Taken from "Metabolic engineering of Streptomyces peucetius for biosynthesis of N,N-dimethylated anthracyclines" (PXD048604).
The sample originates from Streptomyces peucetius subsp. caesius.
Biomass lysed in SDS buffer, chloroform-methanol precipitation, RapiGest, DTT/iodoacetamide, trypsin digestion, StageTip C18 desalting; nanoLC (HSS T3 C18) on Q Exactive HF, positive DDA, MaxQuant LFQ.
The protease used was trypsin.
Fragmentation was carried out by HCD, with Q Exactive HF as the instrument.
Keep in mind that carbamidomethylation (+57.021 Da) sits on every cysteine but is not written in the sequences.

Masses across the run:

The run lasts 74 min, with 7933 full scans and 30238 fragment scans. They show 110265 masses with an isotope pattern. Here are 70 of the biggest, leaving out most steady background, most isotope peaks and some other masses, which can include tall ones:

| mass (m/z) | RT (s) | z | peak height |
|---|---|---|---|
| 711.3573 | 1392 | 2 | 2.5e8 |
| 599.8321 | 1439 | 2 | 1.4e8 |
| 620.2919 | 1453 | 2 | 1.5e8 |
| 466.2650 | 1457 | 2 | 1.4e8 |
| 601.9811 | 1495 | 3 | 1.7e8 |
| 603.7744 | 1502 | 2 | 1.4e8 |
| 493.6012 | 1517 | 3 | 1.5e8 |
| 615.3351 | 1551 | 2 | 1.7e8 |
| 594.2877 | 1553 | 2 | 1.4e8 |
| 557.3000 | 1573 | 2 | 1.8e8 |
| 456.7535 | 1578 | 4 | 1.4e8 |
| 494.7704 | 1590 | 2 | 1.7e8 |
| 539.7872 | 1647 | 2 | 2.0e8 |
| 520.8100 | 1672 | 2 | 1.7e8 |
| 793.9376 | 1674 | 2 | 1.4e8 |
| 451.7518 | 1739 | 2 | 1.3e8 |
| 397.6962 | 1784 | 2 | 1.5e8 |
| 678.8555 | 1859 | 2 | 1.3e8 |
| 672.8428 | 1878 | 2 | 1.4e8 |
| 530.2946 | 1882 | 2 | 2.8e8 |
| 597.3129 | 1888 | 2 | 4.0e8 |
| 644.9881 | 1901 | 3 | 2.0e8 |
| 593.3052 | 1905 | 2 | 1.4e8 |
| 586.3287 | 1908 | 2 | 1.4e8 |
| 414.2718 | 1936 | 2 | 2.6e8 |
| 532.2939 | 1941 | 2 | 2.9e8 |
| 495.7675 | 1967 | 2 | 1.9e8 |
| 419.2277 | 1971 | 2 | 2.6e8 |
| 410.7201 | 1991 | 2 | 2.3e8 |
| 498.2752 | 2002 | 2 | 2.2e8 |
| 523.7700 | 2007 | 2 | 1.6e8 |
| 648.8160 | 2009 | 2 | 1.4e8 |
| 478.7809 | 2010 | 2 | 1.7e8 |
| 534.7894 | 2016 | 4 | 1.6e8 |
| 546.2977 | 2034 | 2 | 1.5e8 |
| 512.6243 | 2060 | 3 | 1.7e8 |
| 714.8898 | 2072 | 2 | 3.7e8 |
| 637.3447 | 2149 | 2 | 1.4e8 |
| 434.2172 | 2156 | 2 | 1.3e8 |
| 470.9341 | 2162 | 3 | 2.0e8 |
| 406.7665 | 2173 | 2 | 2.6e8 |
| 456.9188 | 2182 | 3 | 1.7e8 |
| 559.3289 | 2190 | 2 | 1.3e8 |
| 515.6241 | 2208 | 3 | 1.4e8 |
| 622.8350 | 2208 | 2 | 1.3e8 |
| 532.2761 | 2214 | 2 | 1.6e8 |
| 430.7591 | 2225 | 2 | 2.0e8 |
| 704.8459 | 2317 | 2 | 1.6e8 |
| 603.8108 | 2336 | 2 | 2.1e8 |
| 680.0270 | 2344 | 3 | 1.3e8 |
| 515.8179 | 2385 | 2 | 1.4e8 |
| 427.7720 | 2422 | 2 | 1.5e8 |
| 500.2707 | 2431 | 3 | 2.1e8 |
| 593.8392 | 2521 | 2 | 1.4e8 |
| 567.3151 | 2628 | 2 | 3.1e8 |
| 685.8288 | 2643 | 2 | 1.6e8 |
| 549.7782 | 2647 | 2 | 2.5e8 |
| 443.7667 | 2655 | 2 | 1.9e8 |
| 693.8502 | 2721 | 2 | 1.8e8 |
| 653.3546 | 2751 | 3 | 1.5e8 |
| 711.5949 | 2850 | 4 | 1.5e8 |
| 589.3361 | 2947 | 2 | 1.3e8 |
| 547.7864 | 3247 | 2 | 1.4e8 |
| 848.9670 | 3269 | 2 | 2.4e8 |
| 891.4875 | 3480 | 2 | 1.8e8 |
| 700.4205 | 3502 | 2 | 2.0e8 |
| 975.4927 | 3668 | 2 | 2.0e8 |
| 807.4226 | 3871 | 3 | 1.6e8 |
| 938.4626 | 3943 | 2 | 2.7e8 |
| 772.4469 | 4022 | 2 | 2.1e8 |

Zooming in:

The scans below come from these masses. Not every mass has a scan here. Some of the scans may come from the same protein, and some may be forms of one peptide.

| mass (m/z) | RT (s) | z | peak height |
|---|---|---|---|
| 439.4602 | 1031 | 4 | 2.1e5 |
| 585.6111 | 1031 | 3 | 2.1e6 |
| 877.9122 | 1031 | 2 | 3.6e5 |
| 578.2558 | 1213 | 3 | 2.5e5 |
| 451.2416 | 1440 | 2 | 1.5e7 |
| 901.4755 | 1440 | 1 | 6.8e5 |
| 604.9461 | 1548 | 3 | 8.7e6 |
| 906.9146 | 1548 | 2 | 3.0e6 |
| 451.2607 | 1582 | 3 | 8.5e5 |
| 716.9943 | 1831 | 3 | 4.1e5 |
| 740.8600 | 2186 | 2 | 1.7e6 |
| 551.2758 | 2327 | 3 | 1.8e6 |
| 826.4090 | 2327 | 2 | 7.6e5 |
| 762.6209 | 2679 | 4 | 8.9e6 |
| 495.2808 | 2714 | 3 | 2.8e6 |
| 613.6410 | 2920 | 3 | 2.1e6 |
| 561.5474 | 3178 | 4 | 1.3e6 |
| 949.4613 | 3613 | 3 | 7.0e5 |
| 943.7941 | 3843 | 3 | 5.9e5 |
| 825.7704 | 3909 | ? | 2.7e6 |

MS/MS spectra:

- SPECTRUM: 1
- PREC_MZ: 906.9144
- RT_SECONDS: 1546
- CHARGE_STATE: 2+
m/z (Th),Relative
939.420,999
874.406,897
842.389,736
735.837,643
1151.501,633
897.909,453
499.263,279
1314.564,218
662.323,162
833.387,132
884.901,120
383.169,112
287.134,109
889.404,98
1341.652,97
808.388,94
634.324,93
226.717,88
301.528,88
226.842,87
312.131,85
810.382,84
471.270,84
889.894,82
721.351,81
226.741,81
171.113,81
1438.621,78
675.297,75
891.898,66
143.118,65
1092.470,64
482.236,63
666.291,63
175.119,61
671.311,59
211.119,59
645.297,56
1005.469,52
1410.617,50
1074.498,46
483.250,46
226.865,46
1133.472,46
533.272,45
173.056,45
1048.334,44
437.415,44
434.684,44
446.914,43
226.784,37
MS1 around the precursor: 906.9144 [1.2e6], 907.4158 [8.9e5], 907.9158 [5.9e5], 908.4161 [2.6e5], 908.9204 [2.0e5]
First choice: VAGDRYPDMSSTSAARE
Assignment confidence: 99%
Labelled peaks: 939.420 (y9), 874.406 (b8), 735.837 (y13 2+), 1151.501 (y11), 897.909 (prec-H2O 2+), 499.263 (b5), 1314.564 (y12), 662.323 (b6), 833.387 (b16 2+), 287.134 (y2-NH3), 471.270 (a5), 721.351 (y7), 171.113 (b2), 1438.621 (b14), 675.297 (b13-H2O 2+), 143.118 (a2), 1092.470 (b10), 482.236 (b5-NH3), 645.297 (b6-NH3), 533.272 (y5), 173.056 (GD internal)

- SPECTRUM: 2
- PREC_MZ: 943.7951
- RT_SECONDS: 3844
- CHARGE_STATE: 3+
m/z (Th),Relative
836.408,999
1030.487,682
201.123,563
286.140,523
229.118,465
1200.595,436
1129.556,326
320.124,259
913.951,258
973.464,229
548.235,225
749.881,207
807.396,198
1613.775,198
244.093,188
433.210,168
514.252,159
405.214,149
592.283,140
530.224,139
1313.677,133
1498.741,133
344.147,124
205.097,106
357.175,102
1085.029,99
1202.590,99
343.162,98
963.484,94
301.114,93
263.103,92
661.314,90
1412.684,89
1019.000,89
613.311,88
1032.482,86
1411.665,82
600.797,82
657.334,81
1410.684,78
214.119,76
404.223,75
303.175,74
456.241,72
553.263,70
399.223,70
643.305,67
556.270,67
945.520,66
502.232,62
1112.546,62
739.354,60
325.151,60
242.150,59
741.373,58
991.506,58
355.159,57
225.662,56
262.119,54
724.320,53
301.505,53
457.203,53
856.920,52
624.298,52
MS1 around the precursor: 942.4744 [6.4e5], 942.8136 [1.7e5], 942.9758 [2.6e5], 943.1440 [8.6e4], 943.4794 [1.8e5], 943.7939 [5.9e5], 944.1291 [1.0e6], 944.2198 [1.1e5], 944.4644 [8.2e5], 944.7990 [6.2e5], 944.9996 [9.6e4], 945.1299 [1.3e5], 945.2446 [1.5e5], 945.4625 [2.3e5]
First choice: DLGFDLDQVNVN[Deamidated]GGAIAVGHPFGMTGAR
Assignment confidence: 99%
Labelled peaks: 836.408 (y8), 1030.487 (y10), 201.123 (a2), 286.140 (b3), 229.118 (b2), 1200.595 (y12), 1129.556 (y11), 320.124 (GFD internal), 913.951 (y19 2+), 973.464 (y9), 548.235 (b5), 749.881 (y16 2+), 807.396 (y17 2+), 1613.775 (y17), 244.093 (DQ internal), 433.210 (b4), 405.214 (a4), 592.283 (y6), 530.224 (b5-H2O), 1313.677 (y13), 1498.741 (y16), 344.147 (DLD internal), 205.097 (GF internal), 357.175 (LDQ internal), 1085.029 (y22 2+), 343.162 (DQV internal), 963.484 (y20 2+), 301.114 (N[Deamidated]GGA internal), 263.103 (FD internal), 661.314 (b6), 1019.000 (y21-NH3 2+), 600.797 (y12 2+), 657.334 (y13 2+), 214.119 (VN internal), 404.223 (y4), 303.175 (y3), 643.305 (b6-H2O), 556.270 (y11-H2O 2+), 739.354 (y7), 242.150 (GAI internal), 741.373 (y16-NH3 2+), 457.203 (DQVN internal), 856.920 (y18 2+)

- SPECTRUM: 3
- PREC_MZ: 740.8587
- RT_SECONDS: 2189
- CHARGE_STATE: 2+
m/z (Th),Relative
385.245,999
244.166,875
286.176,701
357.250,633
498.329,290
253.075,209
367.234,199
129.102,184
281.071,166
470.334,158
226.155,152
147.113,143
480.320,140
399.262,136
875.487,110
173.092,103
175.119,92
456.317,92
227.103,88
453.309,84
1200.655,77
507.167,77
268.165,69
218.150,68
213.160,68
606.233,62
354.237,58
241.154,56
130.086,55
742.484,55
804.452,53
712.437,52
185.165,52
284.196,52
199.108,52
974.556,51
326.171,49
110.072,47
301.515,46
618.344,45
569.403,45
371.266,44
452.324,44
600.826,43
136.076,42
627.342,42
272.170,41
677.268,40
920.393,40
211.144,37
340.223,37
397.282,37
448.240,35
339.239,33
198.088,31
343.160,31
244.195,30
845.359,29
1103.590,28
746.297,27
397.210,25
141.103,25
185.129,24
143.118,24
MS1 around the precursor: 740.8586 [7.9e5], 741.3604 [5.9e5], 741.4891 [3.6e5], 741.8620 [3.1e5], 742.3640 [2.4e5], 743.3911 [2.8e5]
First choice: unidentified

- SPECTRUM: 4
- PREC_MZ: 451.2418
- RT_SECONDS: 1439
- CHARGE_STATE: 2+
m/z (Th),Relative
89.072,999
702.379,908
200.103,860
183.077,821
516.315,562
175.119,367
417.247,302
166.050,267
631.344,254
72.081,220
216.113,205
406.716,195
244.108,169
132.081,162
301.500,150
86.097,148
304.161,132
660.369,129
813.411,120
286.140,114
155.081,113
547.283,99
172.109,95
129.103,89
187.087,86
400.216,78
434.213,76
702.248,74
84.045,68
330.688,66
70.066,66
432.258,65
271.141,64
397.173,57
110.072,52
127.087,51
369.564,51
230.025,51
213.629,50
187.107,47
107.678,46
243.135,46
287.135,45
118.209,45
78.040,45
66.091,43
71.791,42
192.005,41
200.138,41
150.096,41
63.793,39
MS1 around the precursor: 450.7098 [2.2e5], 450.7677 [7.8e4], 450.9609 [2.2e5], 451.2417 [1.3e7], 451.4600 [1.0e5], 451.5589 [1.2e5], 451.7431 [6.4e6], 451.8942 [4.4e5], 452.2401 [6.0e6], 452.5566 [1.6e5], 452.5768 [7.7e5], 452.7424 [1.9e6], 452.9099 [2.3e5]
First choice: AQADVLER
Assignment confidence: 99%
Labelled peaks: 702.379 (y6), 200.103 (b2), 183.077 (b2-NH3), 516.315 (y4), 175.119 (y1), 417.247 (y3), 631.344 (y5), 72.081 (immonium V), 406.716 (y7-H2O 2+), 86.097 (immonium L/I), 304.161 (y2), 813.411 (y7-NH3), 286.140 (ADV internal), 172.109 (a2), 400.216 (y3-NH3), 84.045 (immonium E-H2O), 271.141 (b3), 243.135 (LE internal), 287.135 (y2-NH3)

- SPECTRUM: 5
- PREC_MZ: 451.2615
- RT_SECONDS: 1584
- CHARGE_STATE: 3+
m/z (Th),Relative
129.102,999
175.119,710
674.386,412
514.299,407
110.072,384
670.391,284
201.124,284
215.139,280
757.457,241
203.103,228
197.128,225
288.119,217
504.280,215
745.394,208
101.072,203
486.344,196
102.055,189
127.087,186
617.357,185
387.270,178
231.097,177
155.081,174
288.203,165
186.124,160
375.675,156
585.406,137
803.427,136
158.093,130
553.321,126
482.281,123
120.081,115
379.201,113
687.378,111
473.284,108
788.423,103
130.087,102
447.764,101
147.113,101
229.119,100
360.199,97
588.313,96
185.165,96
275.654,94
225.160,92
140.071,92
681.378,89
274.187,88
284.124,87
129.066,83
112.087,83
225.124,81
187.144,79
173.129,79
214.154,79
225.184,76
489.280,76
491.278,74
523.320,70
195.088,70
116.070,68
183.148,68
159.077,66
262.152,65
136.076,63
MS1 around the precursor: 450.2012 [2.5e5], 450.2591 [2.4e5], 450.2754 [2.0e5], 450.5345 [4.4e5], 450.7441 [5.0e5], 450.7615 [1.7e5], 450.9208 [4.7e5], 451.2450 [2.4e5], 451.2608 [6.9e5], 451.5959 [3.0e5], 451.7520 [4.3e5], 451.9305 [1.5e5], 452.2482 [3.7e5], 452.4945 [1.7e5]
First choice: KEISHGDVVVIR
Assignment confidence: 99%
Labelled peaks: 175.119 (y1), 110.072 (immonium H), 757.457 (y7), 486.344 (y4), 102.055 (immonium E), 387.270 (y3), 288.203 (y2), 375.675 (b7-NH3 2+), 585.406 (y5), 158.093 (y1-NH3), 482.281 (y9-H2O 2+), 447.764 (y8 2+), 112.087 (immonium R-NH3), 491.278 (y9 2+)

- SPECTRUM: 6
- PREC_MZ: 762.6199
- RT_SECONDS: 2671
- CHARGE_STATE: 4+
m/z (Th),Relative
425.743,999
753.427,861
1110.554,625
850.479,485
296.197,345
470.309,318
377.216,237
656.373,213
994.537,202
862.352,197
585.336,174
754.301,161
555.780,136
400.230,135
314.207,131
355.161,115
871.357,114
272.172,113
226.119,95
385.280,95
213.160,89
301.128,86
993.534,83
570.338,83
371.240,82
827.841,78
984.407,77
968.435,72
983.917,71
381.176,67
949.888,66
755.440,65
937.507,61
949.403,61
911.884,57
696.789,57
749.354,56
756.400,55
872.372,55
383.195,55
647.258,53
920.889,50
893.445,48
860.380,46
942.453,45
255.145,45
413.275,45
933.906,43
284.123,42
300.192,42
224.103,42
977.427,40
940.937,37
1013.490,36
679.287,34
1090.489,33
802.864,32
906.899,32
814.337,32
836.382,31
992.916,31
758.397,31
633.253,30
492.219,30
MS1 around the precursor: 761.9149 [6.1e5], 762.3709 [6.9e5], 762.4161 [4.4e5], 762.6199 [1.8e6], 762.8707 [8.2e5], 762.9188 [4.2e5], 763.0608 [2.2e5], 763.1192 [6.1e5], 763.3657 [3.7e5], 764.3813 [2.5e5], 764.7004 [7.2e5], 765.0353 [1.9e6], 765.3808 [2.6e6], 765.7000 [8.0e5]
First choice: VIPQEHSGISCHCVDFSVGSPPADVVPR as its M+1 isotope
Assignment confidence: 99%
Labelled peaks: 425.743 (y8 2+), 753.427 (y7), 850.479 (y8), 296.197 (VVP internal), 470.309 (y4), 377.216 (y7 2+), 656.373 (y6), 994.537 (y10), 585.336 (y5), 355.161 (PQE internal), 272.172 (y2), 226.119 (PQ internal), 213.160 (b2), 371.240 (y3), 968.435 (b17-H2O 2+), 381.176 (PPAD internal), 937.507 (y9), 383.195 (PADV internal), 860.380 (b15 2+), 255.145 (y2-NH3), 284.123 (PAD internal), 977.427 (b17 2+), 1090.489 (b20-NH3 2+), 802.864 (b14 2+), 492.219 (PQEH internal)

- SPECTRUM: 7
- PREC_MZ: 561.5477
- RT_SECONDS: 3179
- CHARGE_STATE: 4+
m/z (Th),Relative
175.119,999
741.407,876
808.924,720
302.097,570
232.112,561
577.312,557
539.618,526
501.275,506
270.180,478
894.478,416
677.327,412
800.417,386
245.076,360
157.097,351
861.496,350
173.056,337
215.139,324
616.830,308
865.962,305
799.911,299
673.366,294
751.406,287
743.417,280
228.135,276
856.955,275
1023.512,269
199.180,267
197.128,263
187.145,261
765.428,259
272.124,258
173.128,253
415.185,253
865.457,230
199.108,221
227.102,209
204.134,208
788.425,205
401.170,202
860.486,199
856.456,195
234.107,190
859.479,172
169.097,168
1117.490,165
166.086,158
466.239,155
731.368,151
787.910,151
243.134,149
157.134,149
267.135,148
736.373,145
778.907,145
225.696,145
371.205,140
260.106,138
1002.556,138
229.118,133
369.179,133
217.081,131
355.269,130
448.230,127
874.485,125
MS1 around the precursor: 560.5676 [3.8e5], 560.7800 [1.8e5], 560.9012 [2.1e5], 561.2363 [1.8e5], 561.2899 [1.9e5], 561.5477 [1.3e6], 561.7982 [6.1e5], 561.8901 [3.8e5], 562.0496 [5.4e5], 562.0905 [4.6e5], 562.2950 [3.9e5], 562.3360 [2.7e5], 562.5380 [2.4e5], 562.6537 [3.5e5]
First choice: VGDEIIN[Deamidated]GTIAERLEEATRR
Assignment confidence: 85%
Labelled peaks: 175.119 (y1), 808.924 (y14 2+), 302.097 (GDE internal), 577.312 (y15 3+), 539.618 (y14 3+), 501.275 (y13 3+), 800.417 (y14-NH3 2+), 157.097 (b2), 865.962 (y15 2+ iso1), 799.911 (y14-H2O 2+), 751.406 (y13 2+), 856.955 (y15-NH3 2+), 272.124 (b3), 415.185 (GDEI internal), 865.457 (y15 2+), 401.170 (b4), 856.456 (y7-H2O), 874.485 (y7)

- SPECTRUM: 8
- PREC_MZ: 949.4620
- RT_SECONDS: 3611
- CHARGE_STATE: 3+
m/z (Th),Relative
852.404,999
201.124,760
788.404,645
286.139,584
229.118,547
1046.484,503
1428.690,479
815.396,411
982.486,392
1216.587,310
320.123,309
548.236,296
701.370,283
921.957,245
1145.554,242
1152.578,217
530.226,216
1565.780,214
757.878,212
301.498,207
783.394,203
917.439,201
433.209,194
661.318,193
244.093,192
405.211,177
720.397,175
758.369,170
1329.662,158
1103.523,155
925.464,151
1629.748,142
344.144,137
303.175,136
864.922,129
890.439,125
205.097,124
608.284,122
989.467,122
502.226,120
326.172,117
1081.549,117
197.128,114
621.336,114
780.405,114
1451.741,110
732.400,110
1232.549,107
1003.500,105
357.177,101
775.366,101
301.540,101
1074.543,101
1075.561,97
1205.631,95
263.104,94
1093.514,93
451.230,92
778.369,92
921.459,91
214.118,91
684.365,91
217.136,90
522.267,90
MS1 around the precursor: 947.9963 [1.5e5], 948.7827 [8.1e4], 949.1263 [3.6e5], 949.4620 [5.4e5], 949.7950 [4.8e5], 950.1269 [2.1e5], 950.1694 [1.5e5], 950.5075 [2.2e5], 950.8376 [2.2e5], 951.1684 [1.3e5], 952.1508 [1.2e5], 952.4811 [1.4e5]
First choice: DLGFDLDQVNVN[Deamidated]GGAIAVGHPFGM[Oxidation]TGAR as its M+1 isotope
Assignment confidence: 90%
Labelled peaks: 852.404 (y8), 201.124 (a2), 788.404 (y8-CH4SO), 286.139 (b3), 229.118 (b2), 1046.484 (y10), 815.396 (y17 2+), 982.486 (y10-CH4SO), 1216.587 (b11), 320.123 (GFD internal), 548.236 (b5), 921.957 (y19 2+), 1145.554 (y11), 530.226 (b5-H2O), 1565.780 (y17-CH4SO), 757.878 (y16 2+), 783.394 (y17-CH4SO 2+), 433.209 (b4), 661.318 (b6), 244.093 (DQ internal), 405.211 (a4), 1329.662 (y13), 925.464 (y9-CH4SO), 344.144 (DLD internal), 303.175 (y3), 864.922 (y18 2+), 205.097 (GF internal), 608.284 (y6), 989.467 (y9), 1081.549 (y11-CH4SO), 357.177 (LDQ internal), 263.104 (FD internal), 214.118 (VN internal)

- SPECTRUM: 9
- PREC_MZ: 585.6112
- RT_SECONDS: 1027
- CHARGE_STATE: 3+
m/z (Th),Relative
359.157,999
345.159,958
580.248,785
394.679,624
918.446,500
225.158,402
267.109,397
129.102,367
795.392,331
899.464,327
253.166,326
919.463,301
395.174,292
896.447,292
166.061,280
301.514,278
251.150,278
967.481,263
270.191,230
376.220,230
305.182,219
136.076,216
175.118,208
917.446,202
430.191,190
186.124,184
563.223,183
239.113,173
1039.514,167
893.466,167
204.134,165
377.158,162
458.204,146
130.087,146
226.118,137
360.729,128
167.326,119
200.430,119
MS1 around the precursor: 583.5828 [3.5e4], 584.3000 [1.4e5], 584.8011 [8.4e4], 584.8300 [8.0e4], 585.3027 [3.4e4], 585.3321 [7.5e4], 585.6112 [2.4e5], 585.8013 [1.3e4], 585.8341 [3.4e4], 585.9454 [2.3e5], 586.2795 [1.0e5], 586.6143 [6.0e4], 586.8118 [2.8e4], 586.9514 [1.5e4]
First choice: HEQGAGHAATGYAQATGK
Assignment confidence: 99%
Labelled peaks: 359.157 (b7 2+), 580.248 (b6), 394.679 (b8 2+), 267.109 (b2), 129.102 (y1-H2O), 795.392 (y8), 395.174 (b3), 896.447 (y9), 967.481 (y10), 376.220 (y4), 305.182 (y3), 136.076 (immonium Y), 430.191 (b9 2+), 186.124 (y2-H2O), 563.223 (b6-NH3), 239.113 (a2), 204.134 (y2), 377.158 (b3-H2O), 130.087 (y1-NH3)

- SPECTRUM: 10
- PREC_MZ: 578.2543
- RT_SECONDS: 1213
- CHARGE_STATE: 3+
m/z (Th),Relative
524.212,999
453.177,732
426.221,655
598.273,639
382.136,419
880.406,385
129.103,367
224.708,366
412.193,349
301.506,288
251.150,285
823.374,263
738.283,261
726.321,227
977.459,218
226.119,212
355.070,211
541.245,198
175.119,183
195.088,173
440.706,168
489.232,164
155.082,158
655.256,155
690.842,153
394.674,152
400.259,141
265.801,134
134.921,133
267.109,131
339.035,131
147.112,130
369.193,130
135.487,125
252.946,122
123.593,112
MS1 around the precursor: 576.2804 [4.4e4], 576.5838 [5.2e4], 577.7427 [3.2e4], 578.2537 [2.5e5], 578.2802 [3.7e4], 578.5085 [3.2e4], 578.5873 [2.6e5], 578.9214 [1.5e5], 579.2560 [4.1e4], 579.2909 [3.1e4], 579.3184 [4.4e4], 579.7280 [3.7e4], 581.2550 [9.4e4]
First choice: [Acetyl]-SHDAAMTPGPQGDGHGR
Assignment confidence: 99%
Labelled peaks: 524.212 (b5), 453.177 (b4), 426.221 (y4), 598.273 (y6), 382.136 (b3), 880.406 (y9), 412.193 (y8 2+), 823.374 (y8), 738.283 (b7-H2O), 726.321 (y7), 977.459 (y10), 226.119 (PQ internal), 541.245 (y5), 175.119 (y1), 195.088 (GH internal), 440.706 (y9 2+), 489.232 (y10 2+), 155.082 (PG internal), 655.256 (b6), 267.109 (b2), 369.193 (y3)

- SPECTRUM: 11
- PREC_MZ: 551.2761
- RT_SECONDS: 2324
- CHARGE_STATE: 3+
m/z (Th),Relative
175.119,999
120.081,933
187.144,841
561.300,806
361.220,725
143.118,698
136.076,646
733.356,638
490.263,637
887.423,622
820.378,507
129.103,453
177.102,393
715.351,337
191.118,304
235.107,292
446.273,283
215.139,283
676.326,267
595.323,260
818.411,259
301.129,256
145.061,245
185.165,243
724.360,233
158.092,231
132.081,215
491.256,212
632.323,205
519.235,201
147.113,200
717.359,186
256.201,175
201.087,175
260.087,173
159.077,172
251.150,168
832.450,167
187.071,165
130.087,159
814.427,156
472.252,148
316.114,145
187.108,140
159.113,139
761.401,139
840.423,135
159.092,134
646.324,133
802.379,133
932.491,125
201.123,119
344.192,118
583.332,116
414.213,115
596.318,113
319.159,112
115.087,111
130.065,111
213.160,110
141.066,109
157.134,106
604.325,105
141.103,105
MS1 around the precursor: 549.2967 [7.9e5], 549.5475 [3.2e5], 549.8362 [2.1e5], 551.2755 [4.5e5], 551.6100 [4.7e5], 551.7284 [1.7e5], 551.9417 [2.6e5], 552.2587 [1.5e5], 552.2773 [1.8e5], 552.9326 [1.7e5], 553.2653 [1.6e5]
First choice: AFYHLTVSGDAESVR
Assignment confidence: 99%
Labelled peaks: 175.119 (y1), 120.081 (immonium F), 187.144 (LT-CO internal), 561.300 (y5), 361.220 (y3), 136.076 (immonium Y), 490.263 (y4), 820.378 (y8), 715.351 (b6-H2O), 191.118 (a2), 215.139 (LT internal), 676.326 (y6), 301.129 (YH internal), 145.061 (SG internal), 158.092 (y1-NH3), 632.323 (b5), 519.235 (b4), 717.359 (y13 2+), 201.087 (AE internal), 260.087 (SGD internal), 159.077 (DA-CO internal), 251.150 (HL internal), 187.071 (DA internal), 814.427 (b7-H2O), 472.252 (y4-H2O), 316.114 (DAE internal), 187.108 (VS internal), 159.113 (VS-CO internal), 802.379 (y8-H2O), 201.123 (TV internal), 344.192 (y3-NH3), 414.213 (YHL internal), 604.325 (a5)

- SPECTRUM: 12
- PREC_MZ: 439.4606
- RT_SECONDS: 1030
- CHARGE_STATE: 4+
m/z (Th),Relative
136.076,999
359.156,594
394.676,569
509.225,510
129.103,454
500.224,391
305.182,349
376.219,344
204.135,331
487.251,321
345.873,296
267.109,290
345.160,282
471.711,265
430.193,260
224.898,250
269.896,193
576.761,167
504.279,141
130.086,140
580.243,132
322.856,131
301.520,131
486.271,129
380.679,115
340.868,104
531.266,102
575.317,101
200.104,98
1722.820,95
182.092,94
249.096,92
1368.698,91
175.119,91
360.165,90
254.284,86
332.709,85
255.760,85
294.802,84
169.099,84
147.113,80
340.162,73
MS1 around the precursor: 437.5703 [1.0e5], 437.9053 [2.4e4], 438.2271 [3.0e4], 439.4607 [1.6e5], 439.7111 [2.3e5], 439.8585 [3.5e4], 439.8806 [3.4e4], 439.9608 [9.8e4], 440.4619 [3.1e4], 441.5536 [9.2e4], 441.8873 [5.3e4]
Same neutral mass as scan 9, at another charge and at about the same time. The peaks in common include that scan's b2, b6, b7 2+, b8 2+, b9 2+, y2, y3 and y4.
First choice: HEQGAGHAATGYAQATGK
Assignment confidence: 99%
Labelled peaks: 136.076 (immonium Y), 359.156 (b7 2+), 394.676 (b8 2+), 509.225 (b11 2+), 129.103 (y1-H2O), 500.224 (b11-H2O 2+), 305.182 (y3), 376.219 (y4), 204.135 (y2), 487.251 (y5-NH3), 267.109 (b2), 471.711 (b10-H2O 2+), 430.193 (b9 2+), 504.279 (y5), 130.086 (y1-NH3), 580.243 (b6), 486.271 (y5-H2O), 575.317 (y6), 200.104 (AQ internal), 249.096 (b2-H2O), 147.113 (y1)

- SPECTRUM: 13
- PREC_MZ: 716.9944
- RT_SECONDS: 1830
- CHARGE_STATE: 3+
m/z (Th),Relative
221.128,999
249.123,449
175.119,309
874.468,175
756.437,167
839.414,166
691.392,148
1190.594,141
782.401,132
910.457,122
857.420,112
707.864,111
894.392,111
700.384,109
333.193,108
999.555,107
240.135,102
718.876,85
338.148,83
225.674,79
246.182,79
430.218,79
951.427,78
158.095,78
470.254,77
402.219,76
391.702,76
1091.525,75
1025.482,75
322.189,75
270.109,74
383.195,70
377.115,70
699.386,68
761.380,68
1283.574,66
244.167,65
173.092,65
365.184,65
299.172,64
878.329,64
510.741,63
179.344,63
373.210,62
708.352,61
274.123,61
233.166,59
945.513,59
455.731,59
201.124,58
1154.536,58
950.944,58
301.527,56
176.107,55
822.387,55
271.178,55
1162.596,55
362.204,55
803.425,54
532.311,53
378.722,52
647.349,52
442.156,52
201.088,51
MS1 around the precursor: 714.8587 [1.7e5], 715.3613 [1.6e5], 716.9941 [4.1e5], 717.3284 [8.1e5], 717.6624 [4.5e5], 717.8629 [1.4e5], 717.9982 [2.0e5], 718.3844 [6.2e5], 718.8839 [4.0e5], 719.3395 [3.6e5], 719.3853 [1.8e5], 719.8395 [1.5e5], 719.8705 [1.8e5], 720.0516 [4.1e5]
First choice: TFICSEKEEDAGPTNHWK
Assignment confidence: 99%
Source protein: Phosphoenolpyruvate carboxykinase [GTP] (pckG, A0ABY6IAS4)
Labelled peaks: 221.128 (a2), 249.123 (b2), 839.414 (y7), 782.401 (y6), 910.457 (y8), 894.392 (y15 2+), 333.193 (y2), 470.254 (y3), 391.702 (y6 2+), 1025.482 (y9), 383.195 (y6-NH3 2+), 377.115 (CSE internal), 1283.574 (y11), 274.123 (IC internal), 455.731 (y8 2+), 1154.536 (y10), 950.944 (y16 2+), 822.387 (y7-NH3), 362.204 (b3)

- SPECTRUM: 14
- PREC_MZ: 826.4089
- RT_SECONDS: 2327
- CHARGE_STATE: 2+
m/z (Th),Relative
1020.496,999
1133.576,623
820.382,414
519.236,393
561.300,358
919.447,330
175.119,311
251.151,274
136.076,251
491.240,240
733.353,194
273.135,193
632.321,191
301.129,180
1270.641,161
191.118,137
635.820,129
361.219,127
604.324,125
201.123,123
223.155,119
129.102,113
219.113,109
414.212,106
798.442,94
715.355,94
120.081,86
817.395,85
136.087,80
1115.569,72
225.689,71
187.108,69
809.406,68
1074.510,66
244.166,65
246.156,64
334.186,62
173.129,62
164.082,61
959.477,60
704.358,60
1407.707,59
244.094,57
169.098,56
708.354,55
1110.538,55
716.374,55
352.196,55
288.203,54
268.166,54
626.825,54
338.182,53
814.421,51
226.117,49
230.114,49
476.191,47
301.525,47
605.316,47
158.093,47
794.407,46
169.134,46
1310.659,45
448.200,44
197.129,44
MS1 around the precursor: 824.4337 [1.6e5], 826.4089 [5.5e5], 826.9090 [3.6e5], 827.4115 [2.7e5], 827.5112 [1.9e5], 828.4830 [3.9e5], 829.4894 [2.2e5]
The same neutral mass as scan 11, in a different charge state and at about the same time. Shared peaks include scan 11's b4, b5, y1, y3, y5 and y8.
First choice: AFYHLTVSGDAESVR
Assignment confidence: 99%
Labelled peaks: 1020.496 (y10), 1133.576 (y11), 820.382 (y8), 519.236 (b4), 561.300 (y5), 919.447 (y9), 175.119 (y1), 251.151 (HL internal), 136.076 (immonium Y), 491.240 (a4), 273.135 (YH-CO internal), 632.321 (b5), 301.129 (YH internal), 1270.641 (y12), 191.118 (a2), 635.820 (y12 2+), 361.219 (y3), 604.324 (a5), 201.123 (TV internal), 223.155 (HL-CO internal), 219.113 (b2), 414.212 (YHL internal), 715.355 (b6-H2O), 120.081 (immonium F), 817.395 (prec-H2O 2+), 1115.569 (y11-H2O), 187.108 (VS internal), 334.186 (HLT-H2O internal), 173.129 (TV-CO internal), 244.094 (GDA internal), 169.098 (VS-H2O internal), 708.354 (y13-H2O 2+), 352.196 (HLT internal), 626.825 (y12-H2O 2+), 814.421 (b7-H2O), 158.093 (y1-NH3), 448.200 (FYH internal)

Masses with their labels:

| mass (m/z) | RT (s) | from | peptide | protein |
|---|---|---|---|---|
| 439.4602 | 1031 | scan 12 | HEQGAGHAATGYAQATGK | - |
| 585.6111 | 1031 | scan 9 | HEQGAGHAATGYAQATGK | - |
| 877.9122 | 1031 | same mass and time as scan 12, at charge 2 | HEQGAGHAATGYAQATGK | - |
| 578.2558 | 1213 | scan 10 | [Acetyl]-SHDAAMTPGPQGDGHGR | - |
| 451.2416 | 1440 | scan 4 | AQADVLER | - |
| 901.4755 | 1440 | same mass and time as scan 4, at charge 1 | AQADVLER | - |
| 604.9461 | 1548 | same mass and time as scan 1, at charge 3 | VAGDRYPDMSSTSAARE | - |
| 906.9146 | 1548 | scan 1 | VAGDRYPDMSSTSAARE | - |
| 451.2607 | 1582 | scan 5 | KEISHGDVVVIR | - |
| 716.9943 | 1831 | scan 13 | TFICSEKEEDAGPTNHWK | pckG |
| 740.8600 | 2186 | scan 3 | no label | - |
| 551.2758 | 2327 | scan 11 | AFYHLTVSGDAESVR | - |
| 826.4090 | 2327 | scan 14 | AFYHLTVSGDAESVR | - |
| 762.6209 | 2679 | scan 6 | VIPQEHSGISCHCVDFSVGSPPADVVPR as its M+1 isotope | - |
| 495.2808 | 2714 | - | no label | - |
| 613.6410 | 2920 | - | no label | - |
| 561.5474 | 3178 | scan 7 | VGDEIIN[Deamidated]GTIAERLEEATRR | - |
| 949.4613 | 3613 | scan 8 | DLGFDLDQVNVN[Deamidated]GGAIAVGHPFGM[Oxidation]TGAR as its M+1 isotope | - |
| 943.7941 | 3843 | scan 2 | DLGFDLDQVNVN[Deamidated]GGAIAVGHPFGMTGAR | - |
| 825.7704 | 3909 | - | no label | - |